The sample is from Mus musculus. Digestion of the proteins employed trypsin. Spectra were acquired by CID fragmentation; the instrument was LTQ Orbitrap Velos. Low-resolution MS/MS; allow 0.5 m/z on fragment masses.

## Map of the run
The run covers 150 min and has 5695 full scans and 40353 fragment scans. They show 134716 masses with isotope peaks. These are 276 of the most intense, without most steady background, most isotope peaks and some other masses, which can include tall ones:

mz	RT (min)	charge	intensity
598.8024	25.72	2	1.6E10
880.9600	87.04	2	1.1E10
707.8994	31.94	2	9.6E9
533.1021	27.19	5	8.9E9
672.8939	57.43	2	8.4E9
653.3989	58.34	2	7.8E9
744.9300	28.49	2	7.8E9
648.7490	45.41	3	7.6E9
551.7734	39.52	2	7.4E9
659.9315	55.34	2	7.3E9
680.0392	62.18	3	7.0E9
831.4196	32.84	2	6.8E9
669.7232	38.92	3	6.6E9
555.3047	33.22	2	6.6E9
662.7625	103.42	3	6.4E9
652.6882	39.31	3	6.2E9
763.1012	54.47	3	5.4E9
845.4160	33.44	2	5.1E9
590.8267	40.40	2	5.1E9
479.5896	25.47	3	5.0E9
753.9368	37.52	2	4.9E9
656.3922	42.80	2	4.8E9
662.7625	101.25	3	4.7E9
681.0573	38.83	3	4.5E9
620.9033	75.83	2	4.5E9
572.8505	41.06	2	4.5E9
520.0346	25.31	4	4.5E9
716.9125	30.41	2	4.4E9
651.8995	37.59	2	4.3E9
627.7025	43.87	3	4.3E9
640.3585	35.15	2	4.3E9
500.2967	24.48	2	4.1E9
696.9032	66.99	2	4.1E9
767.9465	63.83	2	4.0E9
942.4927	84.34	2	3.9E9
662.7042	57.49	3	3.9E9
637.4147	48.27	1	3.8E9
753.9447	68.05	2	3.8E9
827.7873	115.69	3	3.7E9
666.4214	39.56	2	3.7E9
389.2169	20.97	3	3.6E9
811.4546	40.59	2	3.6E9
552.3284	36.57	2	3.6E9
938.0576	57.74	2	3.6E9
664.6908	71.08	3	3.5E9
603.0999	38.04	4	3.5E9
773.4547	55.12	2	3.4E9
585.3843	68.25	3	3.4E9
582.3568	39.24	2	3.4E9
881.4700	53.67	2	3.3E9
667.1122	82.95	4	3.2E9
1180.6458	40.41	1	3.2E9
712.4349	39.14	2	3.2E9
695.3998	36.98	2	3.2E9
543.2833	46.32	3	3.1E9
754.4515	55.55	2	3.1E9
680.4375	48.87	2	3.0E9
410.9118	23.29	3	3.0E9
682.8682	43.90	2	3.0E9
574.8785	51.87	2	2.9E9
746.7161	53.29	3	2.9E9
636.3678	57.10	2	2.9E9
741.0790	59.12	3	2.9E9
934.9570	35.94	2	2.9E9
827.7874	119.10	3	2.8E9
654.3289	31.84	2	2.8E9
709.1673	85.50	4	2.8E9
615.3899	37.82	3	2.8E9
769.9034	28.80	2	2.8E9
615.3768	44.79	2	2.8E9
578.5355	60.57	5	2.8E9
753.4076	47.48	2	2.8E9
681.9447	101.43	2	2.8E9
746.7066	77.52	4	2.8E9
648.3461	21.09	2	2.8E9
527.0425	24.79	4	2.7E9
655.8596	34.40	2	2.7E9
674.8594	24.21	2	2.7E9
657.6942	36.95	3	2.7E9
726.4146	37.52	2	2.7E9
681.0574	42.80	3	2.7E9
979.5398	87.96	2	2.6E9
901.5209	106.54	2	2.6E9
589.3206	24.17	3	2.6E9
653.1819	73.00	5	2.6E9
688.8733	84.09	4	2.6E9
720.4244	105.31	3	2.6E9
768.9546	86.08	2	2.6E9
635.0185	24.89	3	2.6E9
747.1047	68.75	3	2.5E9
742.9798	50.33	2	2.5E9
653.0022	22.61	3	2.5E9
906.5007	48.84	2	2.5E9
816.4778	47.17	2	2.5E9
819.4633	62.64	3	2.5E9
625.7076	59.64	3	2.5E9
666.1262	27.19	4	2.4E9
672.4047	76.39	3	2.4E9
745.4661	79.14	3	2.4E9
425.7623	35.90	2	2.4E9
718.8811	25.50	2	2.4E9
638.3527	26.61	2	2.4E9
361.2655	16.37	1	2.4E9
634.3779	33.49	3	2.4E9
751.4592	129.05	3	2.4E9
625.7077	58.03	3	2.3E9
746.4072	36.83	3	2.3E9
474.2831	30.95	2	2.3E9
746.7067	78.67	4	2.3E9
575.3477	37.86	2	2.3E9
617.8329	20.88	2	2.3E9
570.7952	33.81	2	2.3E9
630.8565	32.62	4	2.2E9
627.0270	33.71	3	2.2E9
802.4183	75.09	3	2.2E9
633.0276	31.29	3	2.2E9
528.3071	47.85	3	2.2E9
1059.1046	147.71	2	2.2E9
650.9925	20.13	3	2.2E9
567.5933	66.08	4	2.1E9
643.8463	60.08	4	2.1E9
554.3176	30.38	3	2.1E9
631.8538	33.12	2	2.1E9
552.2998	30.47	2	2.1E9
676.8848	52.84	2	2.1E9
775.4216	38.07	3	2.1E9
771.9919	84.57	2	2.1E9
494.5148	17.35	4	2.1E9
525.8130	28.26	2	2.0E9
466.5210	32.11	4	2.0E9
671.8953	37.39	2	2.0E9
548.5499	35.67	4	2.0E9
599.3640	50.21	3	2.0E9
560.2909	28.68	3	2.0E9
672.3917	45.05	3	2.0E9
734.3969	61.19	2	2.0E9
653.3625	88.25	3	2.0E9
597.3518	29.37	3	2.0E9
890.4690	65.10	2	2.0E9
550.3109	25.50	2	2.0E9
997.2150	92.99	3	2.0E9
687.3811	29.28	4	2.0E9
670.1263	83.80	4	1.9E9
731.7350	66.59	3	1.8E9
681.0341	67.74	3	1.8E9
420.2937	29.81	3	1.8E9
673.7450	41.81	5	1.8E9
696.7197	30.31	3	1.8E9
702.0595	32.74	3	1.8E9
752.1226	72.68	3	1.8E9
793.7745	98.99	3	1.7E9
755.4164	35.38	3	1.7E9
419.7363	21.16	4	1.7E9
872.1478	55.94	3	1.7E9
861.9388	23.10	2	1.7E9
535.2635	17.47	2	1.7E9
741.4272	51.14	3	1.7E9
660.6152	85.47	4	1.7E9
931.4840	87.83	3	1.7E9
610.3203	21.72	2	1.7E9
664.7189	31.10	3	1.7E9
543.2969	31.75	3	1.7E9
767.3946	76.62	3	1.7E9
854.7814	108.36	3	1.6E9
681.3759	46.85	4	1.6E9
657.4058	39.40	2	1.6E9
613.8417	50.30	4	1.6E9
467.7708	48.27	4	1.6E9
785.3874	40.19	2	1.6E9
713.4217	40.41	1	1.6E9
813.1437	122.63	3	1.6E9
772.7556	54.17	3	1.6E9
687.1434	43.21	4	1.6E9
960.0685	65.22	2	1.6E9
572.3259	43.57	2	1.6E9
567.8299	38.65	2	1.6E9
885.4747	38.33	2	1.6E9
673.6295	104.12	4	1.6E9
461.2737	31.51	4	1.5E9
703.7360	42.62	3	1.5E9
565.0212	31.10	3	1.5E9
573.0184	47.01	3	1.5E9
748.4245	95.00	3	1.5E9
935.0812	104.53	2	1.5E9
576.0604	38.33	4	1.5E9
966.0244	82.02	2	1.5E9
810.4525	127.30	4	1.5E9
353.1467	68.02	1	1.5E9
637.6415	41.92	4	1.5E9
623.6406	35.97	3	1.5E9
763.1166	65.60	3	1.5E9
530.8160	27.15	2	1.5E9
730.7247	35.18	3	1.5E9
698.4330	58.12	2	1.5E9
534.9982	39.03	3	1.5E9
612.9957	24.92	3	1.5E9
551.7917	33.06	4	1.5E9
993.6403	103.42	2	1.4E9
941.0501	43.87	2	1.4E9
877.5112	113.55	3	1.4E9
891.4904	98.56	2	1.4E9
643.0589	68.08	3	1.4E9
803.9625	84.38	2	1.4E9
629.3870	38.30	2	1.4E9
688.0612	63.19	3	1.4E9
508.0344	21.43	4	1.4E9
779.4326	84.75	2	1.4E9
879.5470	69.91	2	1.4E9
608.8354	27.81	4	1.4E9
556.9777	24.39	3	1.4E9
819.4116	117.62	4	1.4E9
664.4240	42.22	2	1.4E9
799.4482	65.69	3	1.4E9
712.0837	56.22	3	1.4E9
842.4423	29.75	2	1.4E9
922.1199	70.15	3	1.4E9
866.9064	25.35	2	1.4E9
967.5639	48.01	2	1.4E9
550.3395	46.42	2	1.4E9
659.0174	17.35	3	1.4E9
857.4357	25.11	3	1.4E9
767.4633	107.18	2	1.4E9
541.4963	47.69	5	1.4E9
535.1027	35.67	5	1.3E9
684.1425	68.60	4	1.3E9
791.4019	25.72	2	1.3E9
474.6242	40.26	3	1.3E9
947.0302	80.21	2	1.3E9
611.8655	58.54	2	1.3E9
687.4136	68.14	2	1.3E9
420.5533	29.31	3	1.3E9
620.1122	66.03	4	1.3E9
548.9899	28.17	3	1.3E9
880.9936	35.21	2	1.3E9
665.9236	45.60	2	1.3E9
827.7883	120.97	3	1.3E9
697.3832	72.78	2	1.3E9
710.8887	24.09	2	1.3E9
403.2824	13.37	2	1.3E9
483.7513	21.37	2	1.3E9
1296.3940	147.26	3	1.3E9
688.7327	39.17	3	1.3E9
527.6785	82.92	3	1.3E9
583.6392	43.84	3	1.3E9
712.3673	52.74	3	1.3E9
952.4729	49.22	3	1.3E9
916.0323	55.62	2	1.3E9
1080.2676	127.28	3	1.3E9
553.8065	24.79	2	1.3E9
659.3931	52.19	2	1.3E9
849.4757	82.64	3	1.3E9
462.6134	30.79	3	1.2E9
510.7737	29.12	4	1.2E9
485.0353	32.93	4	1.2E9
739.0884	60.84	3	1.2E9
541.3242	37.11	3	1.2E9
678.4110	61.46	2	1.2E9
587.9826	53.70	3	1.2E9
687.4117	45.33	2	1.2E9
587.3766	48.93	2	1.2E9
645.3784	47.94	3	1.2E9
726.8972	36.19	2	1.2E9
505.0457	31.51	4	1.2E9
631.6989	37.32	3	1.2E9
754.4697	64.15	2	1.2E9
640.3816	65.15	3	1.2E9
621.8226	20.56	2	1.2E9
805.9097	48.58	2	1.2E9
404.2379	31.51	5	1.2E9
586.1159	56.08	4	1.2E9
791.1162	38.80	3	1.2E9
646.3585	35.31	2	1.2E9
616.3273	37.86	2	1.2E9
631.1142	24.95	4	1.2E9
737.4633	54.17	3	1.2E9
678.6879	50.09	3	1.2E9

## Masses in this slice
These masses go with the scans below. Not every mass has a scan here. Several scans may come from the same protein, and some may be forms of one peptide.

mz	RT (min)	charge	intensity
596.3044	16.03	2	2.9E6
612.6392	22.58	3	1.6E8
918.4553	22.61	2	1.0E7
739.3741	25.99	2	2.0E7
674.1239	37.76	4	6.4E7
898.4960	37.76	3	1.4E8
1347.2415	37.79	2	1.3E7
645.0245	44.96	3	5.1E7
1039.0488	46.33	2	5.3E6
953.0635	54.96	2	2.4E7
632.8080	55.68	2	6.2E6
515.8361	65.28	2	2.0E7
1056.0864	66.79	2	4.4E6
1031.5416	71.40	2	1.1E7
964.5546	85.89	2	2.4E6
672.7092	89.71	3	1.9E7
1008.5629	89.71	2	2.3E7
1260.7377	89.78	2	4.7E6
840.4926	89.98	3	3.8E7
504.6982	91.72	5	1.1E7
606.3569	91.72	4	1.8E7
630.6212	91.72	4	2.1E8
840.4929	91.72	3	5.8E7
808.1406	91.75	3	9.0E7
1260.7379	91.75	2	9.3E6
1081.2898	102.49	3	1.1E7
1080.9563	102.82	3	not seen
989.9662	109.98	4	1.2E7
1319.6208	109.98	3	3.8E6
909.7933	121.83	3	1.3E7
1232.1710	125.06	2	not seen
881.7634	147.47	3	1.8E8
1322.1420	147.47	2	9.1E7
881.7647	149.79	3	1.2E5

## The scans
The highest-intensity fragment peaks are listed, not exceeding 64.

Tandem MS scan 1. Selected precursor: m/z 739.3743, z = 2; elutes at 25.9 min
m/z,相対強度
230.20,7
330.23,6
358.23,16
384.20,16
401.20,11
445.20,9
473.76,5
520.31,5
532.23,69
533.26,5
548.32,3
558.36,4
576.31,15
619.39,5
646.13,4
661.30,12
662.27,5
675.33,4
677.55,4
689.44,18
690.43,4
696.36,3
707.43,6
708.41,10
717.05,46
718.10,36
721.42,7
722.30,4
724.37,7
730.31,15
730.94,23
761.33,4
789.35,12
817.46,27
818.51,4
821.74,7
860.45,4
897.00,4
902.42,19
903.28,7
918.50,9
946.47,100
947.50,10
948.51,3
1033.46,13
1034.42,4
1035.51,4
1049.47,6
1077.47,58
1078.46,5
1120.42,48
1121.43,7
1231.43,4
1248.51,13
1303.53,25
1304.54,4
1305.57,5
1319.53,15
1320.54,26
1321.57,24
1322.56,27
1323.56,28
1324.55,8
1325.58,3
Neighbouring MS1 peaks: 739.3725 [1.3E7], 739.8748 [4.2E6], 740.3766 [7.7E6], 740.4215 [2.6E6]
Top hit: [TMT6plex]-QSMLQEMPER - 0.99
Source protein: Ubiquinol-cytochrome-c reductase complex assembly factor 3 (Uqcc3, Q8K2T4)
Matched peaks: 401.20 = y3; 532.23 = y4; 661.30 = y5; 789.35 = y6; 902.42 = y7; 1033.46 = y8; 1120.42 = y9; 358.23 = b1; 445.20 = b2; 576.31 = b3; 689.44 = b4; 817.46 = b5; 946.47 = b6; 1077.47 = b7; 1303.53 = b9; 384.20 = y3-NH3; 558.36 = b3-H2O; 330.23 = a1; 548.32 = a3; 918.50 = a6; 1049.47 = a7; 730.31 = prec-H2O 2+; 533.26 = y4 iso1; 662.27 = y5 iso1; 690.43 = b4 iso1; 818.51 = b5 iso1; 903.28 = y7 iso1; 947.50 = b6 iso1; 1034.42 = y8 iso1; 1078.46 = b7 iso1; 1121.43 = y9 iso1; 1304.54 = b9 iso1

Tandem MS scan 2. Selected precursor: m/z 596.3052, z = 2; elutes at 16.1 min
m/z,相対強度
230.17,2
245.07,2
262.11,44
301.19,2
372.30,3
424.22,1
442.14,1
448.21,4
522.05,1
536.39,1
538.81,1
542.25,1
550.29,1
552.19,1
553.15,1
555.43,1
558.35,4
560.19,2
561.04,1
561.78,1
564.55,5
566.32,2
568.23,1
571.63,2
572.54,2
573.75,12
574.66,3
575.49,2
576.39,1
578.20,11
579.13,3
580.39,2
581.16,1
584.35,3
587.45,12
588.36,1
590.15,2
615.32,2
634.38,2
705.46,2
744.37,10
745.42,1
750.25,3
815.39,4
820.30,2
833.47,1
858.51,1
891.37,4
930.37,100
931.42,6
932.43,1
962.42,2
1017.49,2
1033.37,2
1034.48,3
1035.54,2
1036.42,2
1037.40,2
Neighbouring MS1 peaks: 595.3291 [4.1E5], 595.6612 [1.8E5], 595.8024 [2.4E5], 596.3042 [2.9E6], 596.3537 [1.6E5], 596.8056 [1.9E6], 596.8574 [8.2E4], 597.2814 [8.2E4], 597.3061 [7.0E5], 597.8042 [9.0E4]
Top hit: [TMT6plex]-AAWGEADSR - 0.99
Source protein: Adenylate cyclase type 5 (Adcy5, P84309)
Matched peaks: 262.11 = y2; 448.21 = y4; 891.37 = y8; 301.19 = b1; 372.30 = b2; 558.35 = b3; 744.37 = b5; 815.39 = b6; 930.37 = b7; 245.07 = y2-NH3; 560.19 = y5-NH3; 587.45 = prec-H2O 2+; 561.04 = y5-NH3 iso1; 745.42 = b5 iso1; 931.42 = b7 iso1

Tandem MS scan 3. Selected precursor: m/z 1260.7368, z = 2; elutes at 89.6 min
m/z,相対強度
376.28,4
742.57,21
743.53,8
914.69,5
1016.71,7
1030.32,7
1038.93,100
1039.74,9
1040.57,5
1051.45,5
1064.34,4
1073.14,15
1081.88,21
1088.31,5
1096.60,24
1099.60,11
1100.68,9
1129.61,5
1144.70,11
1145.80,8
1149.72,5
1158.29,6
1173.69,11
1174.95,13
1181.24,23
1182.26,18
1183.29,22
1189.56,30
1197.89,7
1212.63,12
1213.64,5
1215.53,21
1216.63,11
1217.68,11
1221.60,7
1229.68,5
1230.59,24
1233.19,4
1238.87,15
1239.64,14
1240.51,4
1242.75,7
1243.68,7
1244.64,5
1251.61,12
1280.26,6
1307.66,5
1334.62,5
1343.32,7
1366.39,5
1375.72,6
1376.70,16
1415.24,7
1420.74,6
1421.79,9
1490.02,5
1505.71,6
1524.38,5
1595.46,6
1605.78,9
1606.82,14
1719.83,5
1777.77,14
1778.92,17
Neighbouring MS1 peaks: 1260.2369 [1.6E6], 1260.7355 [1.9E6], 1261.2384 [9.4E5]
Top hit: [TMT6plex]-VDK[TMT6plex]ITEYLC[Nethylmaleimide]EPLRK[TMT6plex] picked at isotope +1 - 0.99
Source protein: AP-2 complex subunit beta (Ap2b1, Q9DBG3) (or a close relative)
Matched peaks: 376.28 = y1; 742.57 = y4; 1099.60 = y6; 1212.63 = y7; 1375.72 = y8; 1605.78 = y10; 1038.93 = y12 2+; 1096.60 = y13 2+; 914.69 = b4; 1144.70 = b6; 1307.66 = b7; 1420.74 = b8; 1777.77 = b10; 743.53 = y4 iso1; 1100.68 = y6 iso1; 1145.80 = b6 iso1; 1213.64 = y7 iso1; 1778.92 = b10 iso1

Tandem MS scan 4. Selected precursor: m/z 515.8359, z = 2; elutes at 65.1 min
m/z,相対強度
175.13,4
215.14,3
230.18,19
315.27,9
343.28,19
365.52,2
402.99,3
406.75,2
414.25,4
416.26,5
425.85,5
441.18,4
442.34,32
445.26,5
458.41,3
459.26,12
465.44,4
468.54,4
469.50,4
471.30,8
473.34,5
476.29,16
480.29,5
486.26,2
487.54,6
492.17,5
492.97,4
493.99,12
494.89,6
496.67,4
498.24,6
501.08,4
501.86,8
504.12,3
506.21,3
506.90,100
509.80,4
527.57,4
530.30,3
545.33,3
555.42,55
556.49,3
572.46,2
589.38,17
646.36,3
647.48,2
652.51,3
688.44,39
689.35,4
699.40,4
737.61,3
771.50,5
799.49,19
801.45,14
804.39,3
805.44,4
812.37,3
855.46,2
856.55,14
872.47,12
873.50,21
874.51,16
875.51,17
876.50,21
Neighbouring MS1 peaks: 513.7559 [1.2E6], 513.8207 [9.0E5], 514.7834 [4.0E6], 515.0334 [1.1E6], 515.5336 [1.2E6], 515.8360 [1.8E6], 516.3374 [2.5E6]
Top hit: [TMT6plex]-LVLPFGR - 0.99
Source protein: Fas-activated serine/threonine kinase (Fastk, Q9JIX9)
Matched peaks: 175.13 = y1; 476.29 = y4; 589.38 = y5; 688.44 = y6; 343.28 = b1; 442.34 = b2; 555.42 = b3; 652.51 = b4; 799.49 = b5; 856.55 = b6; 215.14 = y2-NH3; 459.26 = y4-NH3; 315.27 = a1; 414.25 = a2; 506.90 = prec-H2O 2+; 556.49 = b3 iso1; 689.35 = y6 iso1

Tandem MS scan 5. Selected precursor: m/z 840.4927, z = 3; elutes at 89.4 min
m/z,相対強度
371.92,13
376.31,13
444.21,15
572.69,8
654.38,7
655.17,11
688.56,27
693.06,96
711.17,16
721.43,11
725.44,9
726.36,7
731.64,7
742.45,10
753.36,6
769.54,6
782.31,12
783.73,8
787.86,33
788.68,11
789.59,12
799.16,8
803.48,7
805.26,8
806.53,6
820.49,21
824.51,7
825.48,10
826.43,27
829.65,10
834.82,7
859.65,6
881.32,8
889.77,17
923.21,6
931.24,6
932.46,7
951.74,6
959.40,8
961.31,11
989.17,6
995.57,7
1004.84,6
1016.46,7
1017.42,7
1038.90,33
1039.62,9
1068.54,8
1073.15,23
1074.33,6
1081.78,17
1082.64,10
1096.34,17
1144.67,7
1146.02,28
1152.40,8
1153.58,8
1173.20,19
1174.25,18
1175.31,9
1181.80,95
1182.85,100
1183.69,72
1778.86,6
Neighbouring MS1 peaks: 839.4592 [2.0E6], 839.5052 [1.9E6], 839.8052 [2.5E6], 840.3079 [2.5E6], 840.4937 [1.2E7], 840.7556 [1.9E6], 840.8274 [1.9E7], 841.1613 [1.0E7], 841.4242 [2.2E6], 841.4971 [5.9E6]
Top hit: [TMT6plex]-VDK[TMT6plex]ITEYLC[Nethylmaleimide]EPLRK[TMT6plex] - 0.99
Source protein: AP-2 complex subunit beta (Ap2b1, Q9DBG3) (or a close relative)
Matched peaks: 376.31 = y1; 742.45 = y4; 371.92 = y4 2+; 688.56 = y8 2+; 753.36 = y9 2+; 803.48 = y10 2+; 1038.90 = y12 2+; 693.06 = y12 3+; 1096.34 = y13 2+; 444.21 = b2; 1144.67 = b6; 654.38 = b7 2+; 711.17 = b8 2+; 889.77 = b10 2+; 725.44 = y4-NH3 or y13-H2O 3+; 834.82 = prec-H2O 3+

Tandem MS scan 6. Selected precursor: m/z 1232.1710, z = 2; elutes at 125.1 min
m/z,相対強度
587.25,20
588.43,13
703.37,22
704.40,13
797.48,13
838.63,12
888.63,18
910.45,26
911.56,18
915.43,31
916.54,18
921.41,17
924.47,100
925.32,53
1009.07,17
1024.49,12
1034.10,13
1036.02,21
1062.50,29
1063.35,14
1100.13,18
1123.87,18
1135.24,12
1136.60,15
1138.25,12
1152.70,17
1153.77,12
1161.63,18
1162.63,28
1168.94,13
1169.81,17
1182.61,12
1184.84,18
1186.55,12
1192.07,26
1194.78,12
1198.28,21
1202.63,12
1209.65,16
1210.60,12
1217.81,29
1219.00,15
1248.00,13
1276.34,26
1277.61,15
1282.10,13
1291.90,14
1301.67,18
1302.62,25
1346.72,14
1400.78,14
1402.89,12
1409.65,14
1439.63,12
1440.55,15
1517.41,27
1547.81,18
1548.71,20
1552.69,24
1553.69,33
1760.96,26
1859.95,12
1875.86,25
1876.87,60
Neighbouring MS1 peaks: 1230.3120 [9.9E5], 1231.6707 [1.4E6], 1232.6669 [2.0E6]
Top hit: [TMT6plex]-HGYPLILYDVFPDVC[Nethylmaleimide]K[TMT6plex] picked at isotope +1 - 0.99
Source protein: 3-hydroxyisobutyrate dehydrogenase, mitochondrial (Hibadh, Q99L13)
Matched peaks: 703.37 = y3; 915.43 = y5; 1062.50 = y6; 1161.63 = y7; 1439.63 = y9; 1552.69 = y10; 1875.86 = y13; 587.25 = b3; 797.48 = b5; 910.45 = b6; 1186.55 = b8; 1301.67 = b9; 1400.78 = b10; 1547.81 = b11; 911.56 = b6 iso1; 916.54 = y5 iso1; 1063.35 = y6 iso1; 1548.71 = b11 iso1

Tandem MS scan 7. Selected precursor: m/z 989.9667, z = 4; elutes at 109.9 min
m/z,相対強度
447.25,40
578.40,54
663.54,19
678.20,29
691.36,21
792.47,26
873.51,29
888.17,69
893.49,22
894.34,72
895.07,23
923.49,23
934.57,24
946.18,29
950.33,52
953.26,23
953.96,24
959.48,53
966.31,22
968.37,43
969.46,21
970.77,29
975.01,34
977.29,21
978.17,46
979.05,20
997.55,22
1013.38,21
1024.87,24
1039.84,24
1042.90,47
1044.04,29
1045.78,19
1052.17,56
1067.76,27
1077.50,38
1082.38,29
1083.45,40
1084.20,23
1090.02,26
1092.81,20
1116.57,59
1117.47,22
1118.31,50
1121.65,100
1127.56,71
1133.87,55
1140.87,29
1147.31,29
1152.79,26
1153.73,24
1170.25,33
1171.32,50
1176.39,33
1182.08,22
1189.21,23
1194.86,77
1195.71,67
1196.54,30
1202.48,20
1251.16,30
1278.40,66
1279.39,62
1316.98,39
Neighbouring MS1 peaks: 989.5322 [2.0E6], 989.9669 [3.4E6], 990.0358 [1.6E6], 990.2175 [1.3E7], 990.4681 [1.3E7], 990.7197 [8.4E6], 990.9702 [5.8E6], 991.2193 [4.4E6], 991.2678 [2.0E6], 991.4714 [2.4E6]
Top hit: C[Nethylmaleimide]WSSDTYNPVPGVMHGVPSSNNYQGGFGTTLMAK[TMT6plex] - 0.90
Source protein: 3-hydroxyisobutyrate dehydrogenase, mitochondrial (Hibadh, Q99L13)
Matched peaks: 447.25 = y2; 578.40 = y3; 691.36 = y4; 792.47 = y5; 893.49 = y6; 959.48 = y26 3+; 1152.79 = y31 3+; 968.37 = b7; 1082.38 = b8; 1278.40 = b10; 1171.32 = b21 2+; 950.33 = y7 or b7-H2O; 969.46 = b7 iso1; 1279.39 = b10 iso1

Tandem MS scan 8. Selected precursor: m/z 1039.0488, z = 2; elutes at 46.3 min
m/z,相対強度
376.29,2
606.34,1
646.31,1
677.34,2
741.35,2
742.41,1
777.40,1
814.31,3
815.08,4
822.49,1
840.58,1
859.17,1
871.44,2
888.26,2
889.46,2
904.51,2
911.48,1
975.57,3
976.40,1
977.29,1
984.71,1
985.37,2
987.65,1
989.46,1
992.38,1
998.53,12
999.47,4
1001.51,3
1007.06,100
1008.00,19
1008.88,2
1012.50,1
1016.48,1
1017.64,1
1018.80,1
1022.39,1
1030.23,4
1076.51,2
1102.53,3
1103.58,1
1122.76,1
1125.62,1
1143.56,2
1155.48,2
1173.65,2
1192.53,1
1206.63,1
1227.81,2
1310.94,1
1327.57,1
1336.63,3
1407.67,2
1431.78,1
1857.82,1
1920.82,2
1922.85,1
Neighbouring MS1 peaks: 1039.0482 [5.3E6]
Top hit: [TMT6plex]-NSQSGNALTAYAM[Oxidation]FK[TMT6plex] - 0.90
Source protein: Protein FAM210A (Fam210a, Q8BGY7)
Matched peaks: 376.29 = y1; 741.35 = y4; 975.57 = y6; 888.26 = b7; 1001.51 = b8; 1102.53 = b9; 1173.65 = b10; 1336.63 = b11; 1407.67 = b12; 815.08 = y13-H2O 2+; 1030.23 = prec-H2O 2+; 742.41 = y4 iso1; 976.40 = y6 iso1; 1103.58 = b9 iso1

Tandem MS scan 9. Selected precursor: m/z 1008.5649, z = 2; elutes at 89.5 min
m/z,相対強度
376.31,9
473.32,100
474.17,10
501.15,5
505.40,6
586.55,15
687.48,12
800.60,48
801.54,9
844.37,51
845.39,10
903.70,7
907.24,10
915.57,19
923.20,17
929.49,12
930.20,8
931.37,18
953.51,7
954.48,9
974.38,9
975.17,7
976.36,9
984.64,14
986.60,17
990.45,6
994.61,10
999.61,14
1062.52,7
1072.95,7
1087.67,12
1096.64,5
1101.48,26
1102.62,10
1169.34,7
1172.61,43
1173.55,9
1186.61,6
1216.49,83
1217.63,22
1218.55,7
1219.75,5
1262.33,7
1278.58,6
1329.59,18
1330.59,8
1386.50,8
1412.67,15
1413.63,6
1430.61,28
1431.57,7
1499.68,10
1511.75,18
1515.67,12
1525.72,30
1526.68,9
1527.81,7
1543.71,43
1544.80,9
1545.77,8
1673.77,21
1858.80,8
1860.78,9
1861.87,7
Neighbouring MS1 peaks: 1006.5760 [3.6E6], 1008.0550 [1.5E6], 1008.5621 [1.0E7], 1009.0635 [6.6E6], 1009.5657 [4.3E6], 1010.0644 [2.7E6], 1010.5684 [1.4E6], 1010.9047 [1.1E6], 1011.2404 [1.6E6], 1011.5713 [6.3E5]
Top hit: [TMT6plex]-ITGC[Nethylmaleimide]DSAVDLTLPK[TMT6plex] - 0.99
Source protein: Sec1 family domain-containing protein 2 (Scfd2, Q8BTY8)
Matched peaks: 376.31 = y1; 687.48 = y4; 800.60 = y5; 915.57 = y6; 1172.61 = y9; 1515.67 = y11; 1673.77 = y13; 501.15 = b3; 844.37 = b5; 931.37 = b6; 1101.48 = b8; 1216.49 = b9; 1329.59 = b10; 1430.61 = b11; 1543.71 = b12; 1412.67 = b11-H2O; 1525.72 = b12-H2O; 974.38 = a7; 473.32 = y2 or a3; 586.55 = y3 or y9 2+; 999.61 = prec-H2O 2+; 801.54 = y5 iso1; 845.39 = b5 iso1; 1102.62 = b8 iso1; 1173.55 = y9 iso1; 1217.63 = b9 iso1; 1330.59 = b10 iso1; 1431.57 = b11 iso1; 1526.68 = b12-H2O iso1; 1544.80 = b12 iso1

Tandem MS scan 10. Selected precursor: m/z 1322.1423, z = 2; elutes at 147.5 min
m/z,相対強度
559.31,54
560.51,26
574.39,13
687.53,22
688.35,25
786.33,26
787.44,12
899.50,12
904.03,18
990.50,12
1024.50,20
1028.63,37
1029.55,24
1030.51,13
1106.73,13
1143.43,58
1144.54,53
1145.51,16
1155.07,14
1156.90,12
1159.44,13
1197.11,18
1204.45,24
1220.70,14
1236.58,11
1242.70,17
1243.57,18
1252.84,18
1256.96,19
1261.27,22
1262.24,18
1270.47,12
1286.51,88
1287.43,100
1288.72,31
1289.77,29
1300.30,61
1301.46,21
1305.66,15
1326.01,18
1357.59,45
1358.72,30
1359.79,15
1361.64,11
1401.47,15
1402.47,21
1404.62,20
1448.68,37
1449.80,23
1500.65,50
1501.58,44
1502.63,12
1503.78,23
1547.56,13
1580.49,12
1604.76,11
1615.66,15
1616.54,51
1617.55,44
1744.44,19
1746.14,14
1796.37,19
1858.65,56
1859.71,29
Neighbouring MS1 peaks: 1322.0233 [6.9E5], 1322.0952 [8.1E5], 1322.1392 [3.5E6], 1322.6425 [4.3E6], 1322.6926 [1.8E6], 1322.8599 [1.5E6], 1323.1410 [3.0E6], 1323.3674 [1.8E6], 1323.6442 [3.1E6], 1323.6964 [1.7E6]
Top hit: [TMT6plex]-TLDQVLEDVDQC[Nethylmaleimide]C[Nethylmaleimide]QALSQR - 0.99
Source protein: Metaxin-2 (Mtx2, O88441)
Matched peaks: 574.39 = y5; 1286.51 = y9; 1401.47 = y10; 1500.65 = y11; 1615.66 = y12; 1744.44 = y13; 1156.90 = y18 2+; 559.31 = b3; 687.53 = b4; 786.33 = b5; 899.50 = b6; 1028.63 = b7; 1143.43 = b8; 1242.70 = b9; 1357.59 = b10; 787.44 = b5 iso1; 1029.55 = b7 iso1; 1144.54 = b8 iso1; 1358.72 = b10 iso1; 1501.58 = y11 iso1

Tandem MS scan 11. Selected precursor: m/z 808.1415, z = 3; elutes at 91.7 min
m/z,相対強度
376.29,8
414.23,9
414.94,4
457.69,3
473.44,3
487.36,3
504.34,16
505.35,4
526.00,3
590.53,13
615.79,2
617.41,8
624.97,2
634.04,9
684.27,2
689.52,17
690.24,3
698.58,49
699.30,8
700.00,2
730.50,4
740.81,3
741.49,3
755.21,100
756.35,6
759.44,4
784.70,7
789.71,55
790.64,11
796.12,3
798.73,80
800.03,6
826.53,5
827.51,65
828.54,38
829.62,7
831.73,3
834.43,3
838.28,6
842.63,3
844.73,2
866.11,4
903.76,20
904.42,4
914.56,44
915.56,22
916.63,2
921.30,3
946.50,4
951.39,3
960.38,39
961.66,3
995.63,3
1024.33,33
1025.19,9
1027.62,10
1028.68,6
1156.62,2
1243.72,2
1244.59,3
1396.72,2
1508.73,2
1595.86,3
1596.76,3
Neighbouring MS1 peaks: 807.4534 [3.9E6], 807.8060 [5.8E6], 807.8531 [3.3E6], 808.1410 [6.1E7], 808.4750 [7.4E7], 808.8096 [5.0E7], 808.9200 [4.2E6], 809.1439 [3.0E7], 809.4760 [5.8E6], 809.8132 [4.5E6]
Top hit: [TMT6plex]-ALAHVLSEESELSPLLQK[TMT6plex] - 0.99
Source protein: Sec1 family domain-containing protein 2 (Scfd2, Q8BTY8)
Matched peaks: 376.29 = y1; 504.34 = y2; 617.41 = y3; 730.50 = y4; 827.51 = y5; 914.56 = y6; 1027.62 = y7; 1156.62 = y8; 1243.72 = y9; 414.23 = b2; 834.43 = b6; 590.53 = b9 2+; 634.04 = b10 2+; 698.58 = b11 2+; 1508.73 = b12; 755.21 = b12 2+; 1595.86 = b13; 798.73 = b13 2+; 903.76 = b15 2+; 960.38 = b16 2+; 1024.33 = b17 2+; 487.36 = y2-NH3; 624.97 = b10-H2O 2+; 689.52 = b11-H2O 2+; 789.71 = b13-H2O 2+; 505.35 = y2 iso1; 828.54 = y5 iso1; 915.56 = y6 iso1; 1028.68 = y7 iso1; 1596.76 = b13 iso1

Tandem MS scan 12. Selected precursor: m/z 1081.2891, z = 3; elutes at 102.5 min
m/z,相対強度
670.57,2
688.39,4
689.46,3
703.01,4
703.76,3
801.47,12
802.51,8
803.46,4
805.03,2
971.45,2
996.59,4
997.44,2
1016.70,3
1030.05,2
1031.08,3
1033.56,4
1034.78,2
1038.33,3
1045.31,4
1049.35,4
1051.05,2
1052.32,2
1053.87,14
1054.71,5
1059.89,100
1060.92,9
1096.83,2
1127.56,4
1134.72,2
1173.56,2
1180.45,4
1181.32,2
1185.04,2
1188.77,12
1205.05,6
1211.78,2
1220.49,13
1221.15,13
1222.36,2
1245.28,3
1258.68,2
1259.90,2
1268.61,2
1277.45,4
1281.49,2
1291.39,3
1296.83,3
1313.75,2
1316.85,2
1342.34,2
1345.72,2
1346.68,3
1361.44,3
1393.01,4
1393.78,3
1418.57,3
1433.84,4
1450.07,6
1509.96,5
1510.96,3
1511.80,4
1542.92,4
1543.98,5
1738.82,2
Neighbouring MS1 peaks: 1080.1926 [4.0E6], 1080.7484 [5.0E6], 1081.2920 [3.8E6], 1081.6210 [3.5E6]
Top hit: [TMT6plex]-IITMLPSSM[Oxidation]NAVEVYSGAN[Deamidated]GILK[TMT6plex]K[TMT6plex] picked at isotope +1 - 0.80
Source protein: 3-hydroxyisobutyrate dehydrogenase, mitochondrial (Hibadh, Q99L13), if the peptide is right
Matched peaks: 1016.70 = y5; 1346.68 = y9; 1509.96 = y10; 1220.49 = y19 2+; 1277.45 = y20 2+; 688.39 = b4; 801.47 = b5; 1510.96 = y10 iso1

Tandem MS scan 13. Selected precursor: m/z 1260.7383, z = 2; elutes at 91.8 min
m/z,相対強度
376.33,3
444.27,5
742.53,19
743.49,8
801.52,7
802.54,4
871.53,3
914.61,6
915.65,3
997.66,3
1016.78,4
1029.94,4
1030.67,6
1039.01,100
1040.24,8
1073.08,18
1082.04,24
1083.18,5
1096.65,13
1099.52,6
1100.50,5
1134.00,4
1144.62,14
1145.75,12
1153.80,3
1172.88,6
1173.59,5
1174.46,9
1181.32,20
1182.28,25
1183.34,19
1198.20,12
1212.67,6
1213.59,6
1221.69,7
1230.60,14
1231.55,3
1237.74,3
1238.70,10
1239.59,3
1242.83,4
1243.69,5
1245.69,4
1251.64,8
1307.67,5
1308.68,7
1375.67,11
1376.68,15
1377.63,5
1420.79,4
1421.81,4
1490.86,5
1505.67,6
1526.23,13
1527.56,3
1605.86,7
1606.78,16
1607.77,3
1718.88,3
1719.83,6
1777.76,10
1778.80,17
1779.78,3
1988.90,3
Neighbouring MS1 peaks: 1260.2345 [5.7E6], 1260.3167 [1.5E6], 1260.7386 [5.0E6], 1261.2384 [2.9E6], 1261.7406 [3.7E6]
Top hit: [TMT6plex]-VDK[TMT6plex]ITEYLC[Nethylmaleimide]EPLRK[TMT6plex] picked at isotope +1 - 0.99
Source protein: AP-2 complex subunit beta (Ap2b1, Q9DBG3) (or a close relative)
Matched peaks: 376.33 = y1; 742.53 = y4; 871.53 = y5; 1099.52 = y6; 1212.67 = y7; 1375.67 = y8; 1605.86 = y10; 1718.88 = y11; 1039.01 = y12 2+; 444.27 = b2; 801.52 = b3; 914.61 = b4; 1144.62 = b6; 1307.67 = b7; 1420.79 = b8; 1777.76 = b10; 1073.08 = b13 2+; 997.66 = b5-H2O; 743.49 = y4 iso1; 802.54 = b3 iso1; 915.65 = b4 iso1; 1100.50 = y6 iso1; 1145.75 = b6 iso1; 1213.59 = y7 iso1; 1421.81 = b8 iso1

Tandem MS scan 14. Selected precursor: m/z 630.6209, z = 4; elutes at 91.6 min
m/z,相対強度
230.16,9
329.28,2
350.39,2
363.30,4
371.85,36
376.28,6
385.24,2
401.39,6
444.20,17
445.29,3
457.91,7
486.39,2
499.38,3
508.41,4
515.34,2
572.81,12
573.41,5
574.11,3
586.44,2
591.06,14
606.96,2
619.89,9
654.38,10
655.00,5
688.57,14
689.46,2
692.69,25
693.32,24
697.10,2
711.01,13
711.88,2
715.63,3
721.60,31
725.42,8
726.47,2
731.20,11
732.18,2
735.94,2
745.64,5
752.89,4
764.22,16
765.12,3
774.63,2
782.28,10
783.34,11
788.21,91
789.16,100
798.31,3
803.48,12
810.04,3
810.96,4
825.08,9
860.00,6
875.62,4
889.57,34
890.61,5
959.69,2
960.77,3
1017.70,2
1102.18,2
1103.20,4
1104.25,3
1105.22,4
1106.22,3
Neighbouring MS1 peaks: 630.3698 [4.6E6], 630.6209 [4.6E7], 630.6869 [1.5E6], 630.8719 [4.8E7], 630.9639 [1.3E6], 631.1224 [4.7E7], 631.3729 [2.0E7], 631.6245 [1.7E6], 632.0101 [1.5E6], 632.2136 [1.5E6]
Same neutral mass as scan 5, in a different charge state, but 2 min later. The peaks in common include that scan's b8 2+, b10 2+, y1, y4 2+, y8 2+, y9 2+, y10 2+ and y12 3+.
Top hit: [TMT6plex]-VDK[TMT6plex]ITEYLC[Nethylmaleimide]EPLRK[TMT6plex] - 0.99
Source protein: AP-2 complex subunit beta (Ap2b1, Q9DBG3) (or a close relative)
Matched peaks: 376.28 = y1; 371.85 = y4 2+; 606.96 = y7 2+; 688.57 = y8 2+; 752.89 = y9 2+; 803.48 = y10 2+; 860.00 = y11 2+; 692.69 = y12 3+; 731.20 = y13 3+; 329.28 = b1; 444.20 = b2; 401.39 = b3 2+; 457.91 = b4 2+; 508.41 = b5 2+; 572.81 = b6 2+; 654.38 = b7 2+; 711.01 = b8 2+; 825.08 = b9 2+; 889.57 = b10 2+; 725.42 = y4-NH3 or y13-H2O 3+; 445.29 = b2 iso1

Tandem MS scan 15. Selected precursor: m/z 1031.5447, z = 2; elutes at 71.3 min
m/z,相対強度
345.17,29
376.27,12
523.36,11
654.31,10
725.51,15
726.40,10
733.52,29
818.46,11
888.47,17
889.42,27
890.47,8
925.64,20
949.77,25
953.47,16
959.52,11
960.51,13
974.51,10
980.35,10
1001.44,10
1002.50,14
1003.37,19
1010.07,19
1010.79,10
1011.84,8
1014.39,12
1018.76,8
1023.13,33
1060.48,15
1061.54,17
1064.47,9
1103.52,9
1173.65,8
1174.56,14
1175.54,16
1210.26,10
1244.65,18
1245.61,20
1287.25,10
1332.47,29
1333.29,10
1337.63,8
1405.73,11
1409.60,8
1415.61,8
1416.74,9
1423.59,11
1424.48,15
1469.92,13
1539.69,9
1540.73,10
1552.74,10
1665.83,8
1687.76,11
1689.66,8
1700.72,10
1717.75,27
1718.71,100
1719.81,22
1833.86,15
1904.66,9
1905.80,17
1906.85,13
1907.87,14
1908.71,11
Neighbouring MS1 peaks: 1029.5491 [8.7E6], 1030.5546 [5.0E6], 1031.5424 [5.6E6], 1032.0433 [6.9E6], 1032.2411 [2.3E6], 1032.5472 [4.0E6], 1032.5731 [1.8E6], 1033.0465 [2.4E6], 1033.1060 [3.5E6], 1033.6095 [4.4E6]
Top hit: [TMT6plex]-N[Deamidated]SQSGNALTAYAMFK[TMT6plex] - 0.80; or [TMT6plex]-NSQSGN[Deamidated]ALTAYAMFK[TMT6plex] - 0.15
Source protein: Protein FAM210A (Fam210a, Q8BGY7)
Matched peaks under the best match: 376.27 = y1; 523.36 = y2; 654.31 = y3; 725.51 = y4; 888.47 = y5; 959.52 = y6; 1060.48 = y7; 1173.65 = y8; 1244.65 = y9; 1415.61 = y11; 1717.75 = y14; 345.17 = b1; 818.46 = b6; 889.42 = b7; 1002.50 = b8; 1103.52 = b9; 1174.56 = b10; 1337.63 = b11; 1539.69 = b13; 974.51 = a8; 890.47 = b7 iso1; 1540.73 = b13 iso1

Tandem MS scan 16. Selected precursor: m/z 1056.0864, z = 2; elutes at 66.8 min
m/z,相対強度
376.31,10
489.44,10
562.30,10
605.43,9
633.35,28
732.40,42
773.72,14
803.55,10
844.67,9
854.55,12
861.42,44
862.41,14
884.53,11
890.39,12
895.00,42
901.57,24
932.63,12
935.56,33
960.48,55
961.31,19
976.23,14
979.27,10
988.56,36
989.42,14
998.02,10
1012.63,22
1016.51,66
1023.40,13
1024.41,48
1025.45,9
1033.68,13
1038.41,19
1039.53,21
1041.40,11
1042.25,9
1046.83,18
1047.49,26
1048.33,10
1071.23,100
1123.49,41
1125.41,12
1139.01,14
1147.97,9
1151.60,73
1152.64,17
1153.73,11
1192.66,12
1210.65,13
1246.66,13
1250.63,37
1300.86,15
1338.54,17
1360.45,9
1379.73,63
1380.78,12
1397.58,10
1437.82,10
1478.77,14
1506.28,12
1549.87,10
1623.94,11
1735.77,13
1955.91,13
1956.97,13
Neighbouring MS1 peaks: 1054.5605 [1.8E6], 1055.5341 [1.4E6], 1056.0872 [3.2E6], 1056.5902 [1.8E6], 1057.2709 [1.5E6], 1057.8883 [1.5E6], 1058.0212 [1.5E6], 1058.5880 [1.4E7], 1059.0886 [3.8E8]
Top hit: [TMT6plex]-SMNAVEVYSGANGILK[TMT6plex] - 0.99
Source protein: 3-hydroxyisobutyrate dehydrogenase, mitochondrial (Hibadh, Q99L13)
Matched peaks: 376.31 = y1; 489.44 = y2; 901.57 = y7; 988.56 = y8; 1151.60 = y9; 1250.63 = y10; 1379.73 = y11; 1478.77 = y12; 1549.87 = y13; 562.30 = b3; 633.35 = b4; 732.40 = b5; 861.42 = b6; 960.48 = b7; 1123.49 = b8; 1210.65 = b9; 1338.54 = b11; 1735.77 = b15; 884.53 = y7-NH3; 862.41 = b6 iso1; 961.31 = b7 iso1; 989.42 = y8 iso1; 1152.64 = y9 iso1; 1380.78 = y11 iso1

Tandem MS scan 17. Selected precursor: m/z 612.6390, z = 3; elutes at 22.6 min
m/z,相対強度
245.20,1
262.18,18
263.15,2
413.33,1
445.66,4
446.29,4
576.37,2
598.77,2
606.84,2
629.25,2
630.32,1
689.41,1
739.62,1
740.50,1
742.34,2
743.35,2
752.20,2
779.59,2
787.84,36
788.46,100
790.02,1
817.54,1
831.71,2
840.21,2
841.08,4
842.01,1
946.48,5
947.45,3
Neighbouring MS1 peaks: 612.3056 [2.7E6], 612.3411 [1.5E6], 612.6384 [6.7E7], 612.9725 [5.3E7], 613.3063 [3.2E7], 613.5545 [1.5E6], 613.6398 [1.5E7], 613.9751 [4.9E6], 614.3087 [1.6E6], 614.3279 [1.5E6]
Top hit: [TMT6plex]-QSMLQEMPERDSR - 0.99
Source protein: Ubiquinol-cytochrome-c reductase complex assembly factor 3 (Uqcc3, Q8K2T4)
Matched peaks: 262.18 = y2; 445.66 = y7 2+; 946.48 = b6; 787.84 = b11 2+; 947.45 = b6 iso1

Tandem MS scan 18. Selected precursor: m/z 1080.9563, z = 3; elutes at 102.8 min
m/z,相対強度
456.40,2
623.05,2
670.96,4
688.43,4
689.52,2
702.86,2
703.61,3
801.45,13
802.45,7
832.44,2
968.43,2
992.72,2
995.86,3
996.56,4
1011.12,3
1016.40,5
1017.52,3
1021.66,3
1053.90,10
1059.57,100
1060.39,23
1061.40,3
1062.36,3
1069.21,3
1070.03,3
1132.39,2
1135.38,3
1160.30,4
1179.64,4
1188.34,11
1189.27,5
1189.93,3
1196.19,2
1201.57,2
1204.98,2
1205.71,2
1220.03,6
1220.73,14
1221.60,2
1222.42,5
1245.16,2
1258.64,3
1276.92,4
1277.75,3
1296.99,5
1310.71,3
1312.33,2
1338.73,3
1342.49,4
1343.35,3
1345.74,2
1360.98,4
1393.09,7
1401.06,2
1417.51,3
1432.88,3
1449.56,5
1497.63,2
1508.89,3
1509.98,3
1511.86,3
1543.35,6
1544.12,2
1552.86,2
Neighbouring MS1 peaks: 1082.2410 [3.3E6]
Top hit: [TMT6plex]-IITMLPSSM[Oxidation]NAVEVYSGANGILK[TMT6plex]K[TMT6plex] picked at isotope +1 - 0.75; or [TMT6plex]-IITMLP[Oxidation]SSMNAVEVYSGANGILK[TMT6plex]K[TMT6plex] picked at isotope +1 - 0.15
Source protein: 3-hydroxyisobutyrate dehydrogenase, mitochondrial (Hibadh, Q99L13)
Matched peaks under the best match: 1345.74 = y9; 1508.89 = y10; 1276.92 = y20 2+; 456.40 = b2; 688.43 = b4; 801.45 = b5; 1432.88 = b23 2+; 1188.34 = b21-H2O 2+; 689.52 = b4 iso1; 802.45 = b5 iso1; 1509.98 = y10 iso1

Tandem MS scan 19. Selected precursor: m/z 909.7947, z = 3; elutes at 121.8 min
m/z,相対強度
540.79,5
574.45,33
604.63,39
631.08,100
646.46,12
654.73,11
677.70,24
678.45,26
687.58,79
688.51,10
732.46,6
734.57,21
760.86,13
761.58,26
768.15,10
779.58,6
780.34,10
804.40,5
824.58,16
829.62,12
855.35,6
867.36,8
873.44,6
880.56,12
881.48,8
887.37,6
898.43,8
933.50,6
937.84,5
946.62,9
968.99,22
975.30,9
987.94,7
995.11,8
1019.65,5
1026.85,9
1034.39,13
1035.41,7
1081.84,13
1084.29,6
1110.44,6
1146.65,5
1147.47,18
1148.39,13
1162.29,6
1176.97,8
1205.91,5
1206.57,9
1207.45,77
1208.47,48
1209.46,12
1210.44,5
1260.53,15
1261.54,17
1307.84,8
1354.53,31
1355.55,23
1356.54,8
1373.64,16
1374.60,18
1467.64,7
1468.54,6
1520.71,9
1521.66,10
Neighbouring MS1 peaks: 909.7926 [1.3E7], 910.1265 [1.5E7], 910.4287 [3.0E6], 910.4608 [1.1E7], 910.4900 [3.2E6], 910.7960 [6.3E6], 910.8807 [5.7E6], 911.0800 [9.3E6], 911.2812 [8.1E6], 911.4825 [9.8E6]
Top hit: [TMT6plex]-TSGTVEDDLIIFPDDC[Nethylmaleimide]EFK[TMT6plex] - 0.99
Source protein: Proteasomal ubiquitin receptor ADRM1 (Adrm1, Q9JKV1)
Matched peaks: 1110.44 = y6; 1207.45 = y7; 604.63 = y7 2+; 1354.53 = y8; 677.70 = y8 2+; 1467.64 = y9; 734.57 = y9 2+; 1026.85 = y14 2+; 804.40 = b6; 1034.39 = b8; 1147.47 = b9; 574.45 = b9 2+; 1260.53 = b10; 631.08 = b10 2+; 1373.64 = b11; 687.58 = b11 2+; 1520.71 = b12; 760.86 = b12 2+; 867.36 = b14 2+; 1176.97 = b18 2+; 1146.65 = y17-H2O 2+; 678.45 = b11-H2O 2+; 1035.41 = b8 iso1; 1148.39 = b9 iso1; 1208.47 = y7 iso1; 1355.55 = y8 iso1; 1468.54 = y9 iso1; 1521.66 = b12 iso1

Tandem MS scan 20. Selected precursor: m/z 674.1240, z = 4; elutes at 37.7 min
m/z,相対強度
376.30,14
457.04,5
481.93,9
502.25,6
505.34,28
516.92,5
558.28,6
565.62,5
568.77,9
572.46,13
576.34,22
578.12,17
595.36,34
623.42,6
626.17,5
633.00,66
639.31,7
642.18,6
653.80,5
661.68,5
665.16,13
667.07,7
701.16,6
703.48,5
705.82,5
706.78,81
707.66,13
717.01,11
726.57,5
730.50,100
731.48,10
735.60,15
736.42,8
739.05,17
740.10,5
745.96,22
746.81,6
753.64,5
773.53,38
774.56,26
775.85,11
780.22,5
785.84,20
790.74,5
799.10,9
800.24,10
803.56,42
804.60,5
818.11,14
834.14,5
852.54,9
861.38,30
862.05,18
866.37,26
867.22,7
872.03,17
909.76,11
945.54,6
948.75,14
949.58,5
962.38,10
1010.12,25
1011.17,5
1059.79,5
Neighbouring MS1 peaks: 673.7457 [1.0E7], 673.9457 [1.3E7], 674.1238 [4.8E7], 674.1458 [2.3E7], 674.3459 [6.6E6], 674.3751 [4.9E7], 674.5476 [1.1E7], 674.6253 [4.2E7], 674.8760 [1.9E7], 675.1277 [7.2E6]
Top hit: [TMT6plex]-EFK[TMT6plex]EAGEQVASSPAEVAEK[TMT6plex] - 0.99
Source protein: 3-hydroxyisobutyrate dehydrogenase, mitochondrial (Hibadh, Q99L13)
Matched peaks: 376.30 = y1; 505.34 = y2; 576.34 = y3; 739.05 = b9 2+; 818.11 = b11 2+; 861.38 = b12 2+; 945.54 = b14 2+; 1010.12 = b15 2+; 558.28 = y3-H2O; 852.54 = b12-H2O 2+

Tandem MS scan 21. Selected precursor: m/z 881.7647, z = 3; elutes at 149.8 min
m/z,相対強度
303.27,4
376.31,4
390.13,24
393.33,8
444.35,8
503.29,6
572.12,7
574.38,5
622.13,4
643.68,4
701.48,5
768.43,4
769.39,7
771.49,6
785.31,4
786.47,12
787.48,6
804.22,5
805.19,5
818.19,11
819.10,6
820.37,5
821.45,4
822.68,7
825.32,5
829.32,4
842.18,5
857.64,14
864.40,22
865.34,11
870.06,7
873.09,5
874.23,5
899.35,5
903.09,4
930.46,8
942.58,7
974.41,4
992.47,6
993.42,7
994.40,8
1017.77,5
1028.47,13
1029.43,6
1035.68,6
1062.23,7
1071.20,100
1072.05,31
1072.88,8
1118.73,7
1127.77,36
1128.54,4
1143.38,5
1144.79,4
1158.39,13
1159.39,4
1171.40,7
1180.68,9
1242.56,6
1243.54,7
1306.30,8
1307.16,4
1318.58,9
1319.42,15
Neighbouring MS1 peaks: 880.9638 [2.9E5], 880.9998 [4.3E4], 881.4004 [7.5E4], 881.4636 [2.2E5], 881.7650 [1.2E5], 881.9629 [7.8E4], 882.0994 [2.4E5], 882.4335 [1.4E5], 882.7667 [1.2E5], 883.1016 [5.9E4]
The same neutral mass as scan 10, in a different charge state, but 2 min later. Shared peaks include that scan's b5, b7, b9 and y5.
Top hit: [TMT6plex]-TLDQVLEDVDQC[Nethylmaleimide]C[Nethylmaleimide]QALSQR - 0.99
Source protein: Metaxin-2 (Mtx2, O88441)
Matched peaks: 390.13 = y3; 503.29 = y4; 574.38 = y5; 930.46 = y7; 1158.39 = y8; 643.68 = y9 2+; 701.48 = y10 2+; 873.09 = y13 2+; 444.35 = b2; 786.47 = b5; 1028.47 = b7; 1242.56 = b9; 857.64 = b12 2+; 1035.68 = b14 2+; 1071.20 = b15 2+; 1127.77 = b16 2+; 768.43 = b5-H2O; 769.39 = b5-NH3; 787.48 = b5 iso1; 1029.43 = b7 iso1; 1159.39 = y8 iso1

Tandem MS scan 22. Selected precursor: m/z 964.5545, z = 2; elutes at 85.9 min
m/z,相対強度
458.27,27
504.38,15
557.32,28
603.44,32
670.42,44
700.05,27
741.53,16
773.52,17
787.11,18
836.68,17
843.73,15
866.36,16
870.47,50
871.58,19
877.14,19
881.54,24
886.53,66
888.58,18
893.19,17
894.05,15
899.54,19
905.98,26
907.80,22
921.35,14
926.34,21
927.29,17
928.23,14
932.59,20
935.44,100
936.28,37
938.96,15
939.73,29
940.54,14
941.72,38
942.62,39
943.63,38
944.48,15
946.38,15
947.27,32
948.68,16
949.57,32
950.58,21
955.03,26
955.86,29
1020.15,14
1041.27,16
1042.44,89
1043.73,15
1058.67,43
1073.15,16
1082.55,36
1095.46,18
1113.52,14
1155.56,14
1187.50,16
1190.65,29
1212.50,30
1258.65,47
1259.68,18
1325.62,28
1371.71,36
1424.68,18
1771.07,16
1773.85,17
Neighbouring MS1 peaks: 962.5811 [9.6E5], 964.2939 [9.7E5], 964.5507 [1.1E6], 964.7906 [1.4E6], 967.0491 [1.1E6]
Top hit: [TMT6plex]-C[Nethylmaleimide]VIAEGDLGIVQK[TMT6plex] - 0.99
Source protein: 3'(2'),5'-bisphosphate nucleotidase 1 (Bpnt1, Q9Z0S1)
Matched peaks: 504.38 = y2; 603.44 = y3; 773.52 = y5; 886.53 = y6; 1058.67 = y8; 1187.50 = y9; 1258.65 = y10; 1371.71 = y11; 458.27 = b1; 557.32 = b2; 670.42 = b3; 741.53 = b4; 870.47 = b5; 1042.44 = b7; 1155.56 = b8; 1212.50 = b9; 1325.62 = b10; 1424.68 = b11; 955.86 = prec-H2O 2+; 871.58 = b5 iso1; 1259.68 = y10 iso1

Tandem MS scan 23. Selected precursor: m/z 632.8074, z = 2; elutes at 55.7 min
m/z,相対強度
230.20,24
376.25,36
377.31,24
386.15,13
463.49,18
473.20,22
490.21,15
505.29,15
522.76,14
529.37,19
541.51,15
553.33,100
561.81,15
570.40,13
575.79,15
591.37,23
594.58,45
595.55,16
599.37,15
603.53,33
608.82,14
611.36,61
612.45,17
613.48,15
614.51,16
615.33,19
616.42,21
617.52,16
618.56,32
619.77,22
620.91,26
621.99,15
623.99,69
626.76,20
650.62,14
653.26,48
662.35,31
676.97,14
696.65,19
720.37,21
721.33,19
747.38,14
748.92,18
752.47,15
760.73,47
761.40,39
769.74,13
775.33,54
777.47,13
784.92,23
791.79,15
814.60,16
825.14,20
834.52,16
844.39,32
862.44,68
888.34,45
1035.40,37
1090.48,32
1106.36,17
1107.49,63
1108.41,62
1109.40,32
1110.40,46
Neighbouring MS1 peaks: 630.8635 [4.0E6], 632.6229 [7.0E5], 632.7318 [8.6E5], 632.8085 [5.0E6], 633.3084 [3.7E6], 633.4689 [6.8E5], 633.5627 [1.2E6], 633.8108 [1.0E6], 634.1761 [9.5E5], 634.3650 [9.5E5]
Top hit: [TMT6plex]-FGC[Nethylmaleimide]LSC[Nethylmaleimide]R - 0.95
Source protein: Cryptochrome-2 (Cry2, Q9R194) (or a close relative)
Matched peaks: 490.21 = y3; 888.34 = y6; 662.35 = b3; 775.33 = b4; 862.44 = b5; 1090.48 = b6; 386.15 = y2-NH3; 473.20 = y3-NH3; 844.39 = b5-H2O; 747.38 = a4; 623.99 = prec-H2O 2+

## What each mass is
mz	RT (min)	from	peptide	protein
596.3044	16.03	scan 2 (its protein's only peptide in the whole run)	[TMT6plex]-AAWGEADSR	Adcy5 (rests on one peptide)
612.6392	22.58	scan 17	[TMT6plex]-QSMLQEMPERDSR	Uqcc3
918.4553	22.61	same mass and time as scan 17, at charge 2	[TMT6plex]-QSMLQEMPERDSR	Uqcc3
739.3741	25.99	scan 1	[TMT6plex]-QSMLQEMPER	Uqcc3
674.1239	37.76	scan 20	[TMT6plex]-EFK[TMT6plex]EAGEQVASSPAEVAEK[TMT6plex]	Hibadh
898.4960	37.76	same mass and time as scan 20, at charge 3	[TMT6plex]-EFK[TMT6plex]EAGEQVASSPAEVAEK[TMT6plex]	Hibadh
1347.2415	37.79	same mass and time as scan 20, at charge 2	[TMT6plex]-EFK[TMT6plex]EAGEQVASSPAEVAEK[TMT6plex]	Hibadh
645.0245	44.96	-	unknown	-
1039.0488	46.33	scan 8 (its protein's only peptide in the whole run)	[TMT6plex]-NSQSGNALTAYAM[Oxidation]FK[TMT6plex]	Fam210a (rests on one peptide)
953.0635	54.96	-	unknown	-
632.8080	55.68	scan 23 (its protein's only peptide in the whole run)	[TMT6plex]-FGC[Nethylmaleimide]LSC[Nethylmaleimide]R	Cry2 (or a close relative) (rests on one peptide)
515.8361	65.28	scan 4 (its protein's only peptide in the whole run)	[TMT6plex]-LVLPFGR	Fastk (rests on one peptide)
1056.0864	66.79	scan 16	[TMT6plex]-SMNAVEVYSGANGILK[TMT6plex]	Hibadh
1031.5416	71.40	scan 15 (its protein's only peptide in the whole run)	[TMT6plex]-N[Deamidated]SQSGNALTAYAMFK[TMT6plex] (site uncertain)	Fam210a (rests on one peptide)
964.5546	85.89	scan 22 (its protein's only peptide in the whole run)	[TMT6plex]-C[Nethylmaleimide]VIAEGDLGIVQK[TMT6plex]	Bpnt1 (rests on one peptide)
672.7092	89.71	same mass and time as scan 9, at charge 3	[TMT6plex]-ITGC[Nethylmaleimide]DSAVDLTLPK[TMT6plex]	Scfd2
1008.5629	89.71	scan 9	[TMT6plex]-ITGC[Nethylmaleimide]DSAVDLTLPK[TMT6plex]	Scfd2
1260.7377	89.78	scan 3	[TMT6plex]-VDK[TMT6plex]ITEYLC[Nethylmaleimide]EPLRK[TMT6plex] picked at isotope +1	Ap2b1 (or a close relative)
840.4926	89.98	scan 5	[TMT6plex]-VDK[TMT6plex]ITEYLC[Nethylmaleimide]EPLRK[TMT6plex]	Ap2b1 (or a close relative)
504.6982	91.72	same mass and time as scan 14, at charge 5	[TMT6plex]-VDK[TMT6plex]ITEYLC[Nethylmaleimide]EPLRK[TMT6plex]	Ap2b1 (or a close relative)
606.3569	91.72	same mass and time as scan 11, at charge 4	[TMT6plex]-ALAHVLSEESELSPLLQK[TMT6plex]	Scfd2
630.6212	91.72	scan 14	[TMT6plex]-VDK[TMT6plex]ITEYLC[Nethylmaleimide]EPLRK[TMT6plex]	Ap2b1 (or a close relative)
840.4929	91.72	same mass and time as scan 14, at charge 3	[TMT6plex]-VDK[TMT6plex]ITEYLC[Nethylmaleimide]EPLRK[TMT6plex]	Ap2b1 (or a close relative)
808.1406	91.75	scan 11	[TMT6plex]-ALAHVLSEESELSPLLQK[TMT6plex]	Scfd2
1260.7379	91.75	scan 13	[TMT6plex]-VDK[TMT6plex]ITEYLC[Nethylmaleimide]EPLRK[TMT6plex] picked at isotope +1	Ap2b1 (or a close relative)
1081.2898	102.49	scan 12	[TMT6plex]-IITMLPSSM[Oxidation]NAVEVYSGAN[Deamidated]GILK[TMT6plex]K[TMT6plex] picked at isotope +1 (uncertain)	Hibadh, if the peptide is right
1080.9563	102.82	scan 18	[TMT6plex]-IITMLPSSM[Oxidation]NAVEVYSGANGILK[TMT6plex]K[TMT6plex] picked at isotope +1 (site uncertain)	Hibadh
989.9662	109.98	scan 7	C[Nethylmaleimide]WSSDTYNPVPGVMHGVPSSNNYQGGFGTTLMAK[TMT6plex]	Hibadh
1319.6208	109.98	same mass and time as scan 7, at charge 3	C[Nethylmaleimide]WSSDTYNPVPGVMHGVPSSNNYQGGFGTTLMAK[TMT6plex]	Hibadh
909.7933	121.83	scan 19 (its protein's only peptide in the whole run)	[TMT6plex]-TSGTVEDDLIIFPDDC[Nethylmaleimide]EFK[TMT6plex]	Adrm1 (rests on one peptide)
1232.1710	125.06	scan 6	[TMT6plex]-HGYPLILYDVFPDVC[Nethylmaleimide]K[TMT6plex] picked at isotope +1	Hibadh
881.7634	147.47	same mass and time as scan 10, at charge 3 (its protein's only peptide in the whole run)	[TMT6plex]-TLDQVLEDVDQC[Nethylmaleimide]C[Nethylmaleimide]QALSQR	Mtx2 (rests on one peptide)
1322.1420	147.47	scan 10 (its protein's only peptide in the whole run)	[TMT6plex]-TLDQVLEDVDQC[Nethylmaleimide]C[Nethylmaleimide]QALSQR	Mtx2 (rests on one peptide)
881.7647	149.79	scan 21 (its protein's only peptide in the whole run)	[TMT6plex]-TLDQVLEDVDQC[Nethylmaleimide]C[Nethylmaleimide]QALSQR	Mtx2 (rests on one peptide)

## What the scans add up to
- Scans 1 and 17: 2 peptides of Ubiquinol-cytochrome-c reductase complex assembly factor 3 (Uqcc3, Q8K2T4). These scans cover residues 36-48 of its 89 residues.
- Scans 6, 7, 16, 18 and 20: 5 peptides of 3-hydroxyisobutyrate dehydrogenase, mitochondrial (Hibadh, Q99L13). These scans cover residues 60-94, 98-121 and 250-283 of its 335 residues. Scan 12 may belong here too.
- Scans 9 and 11: 2 peptides of Sec1 family domain-containing protein 2 (Scfd2, Q8BTY8). These scans cover residues 501-532 of its 684 residues.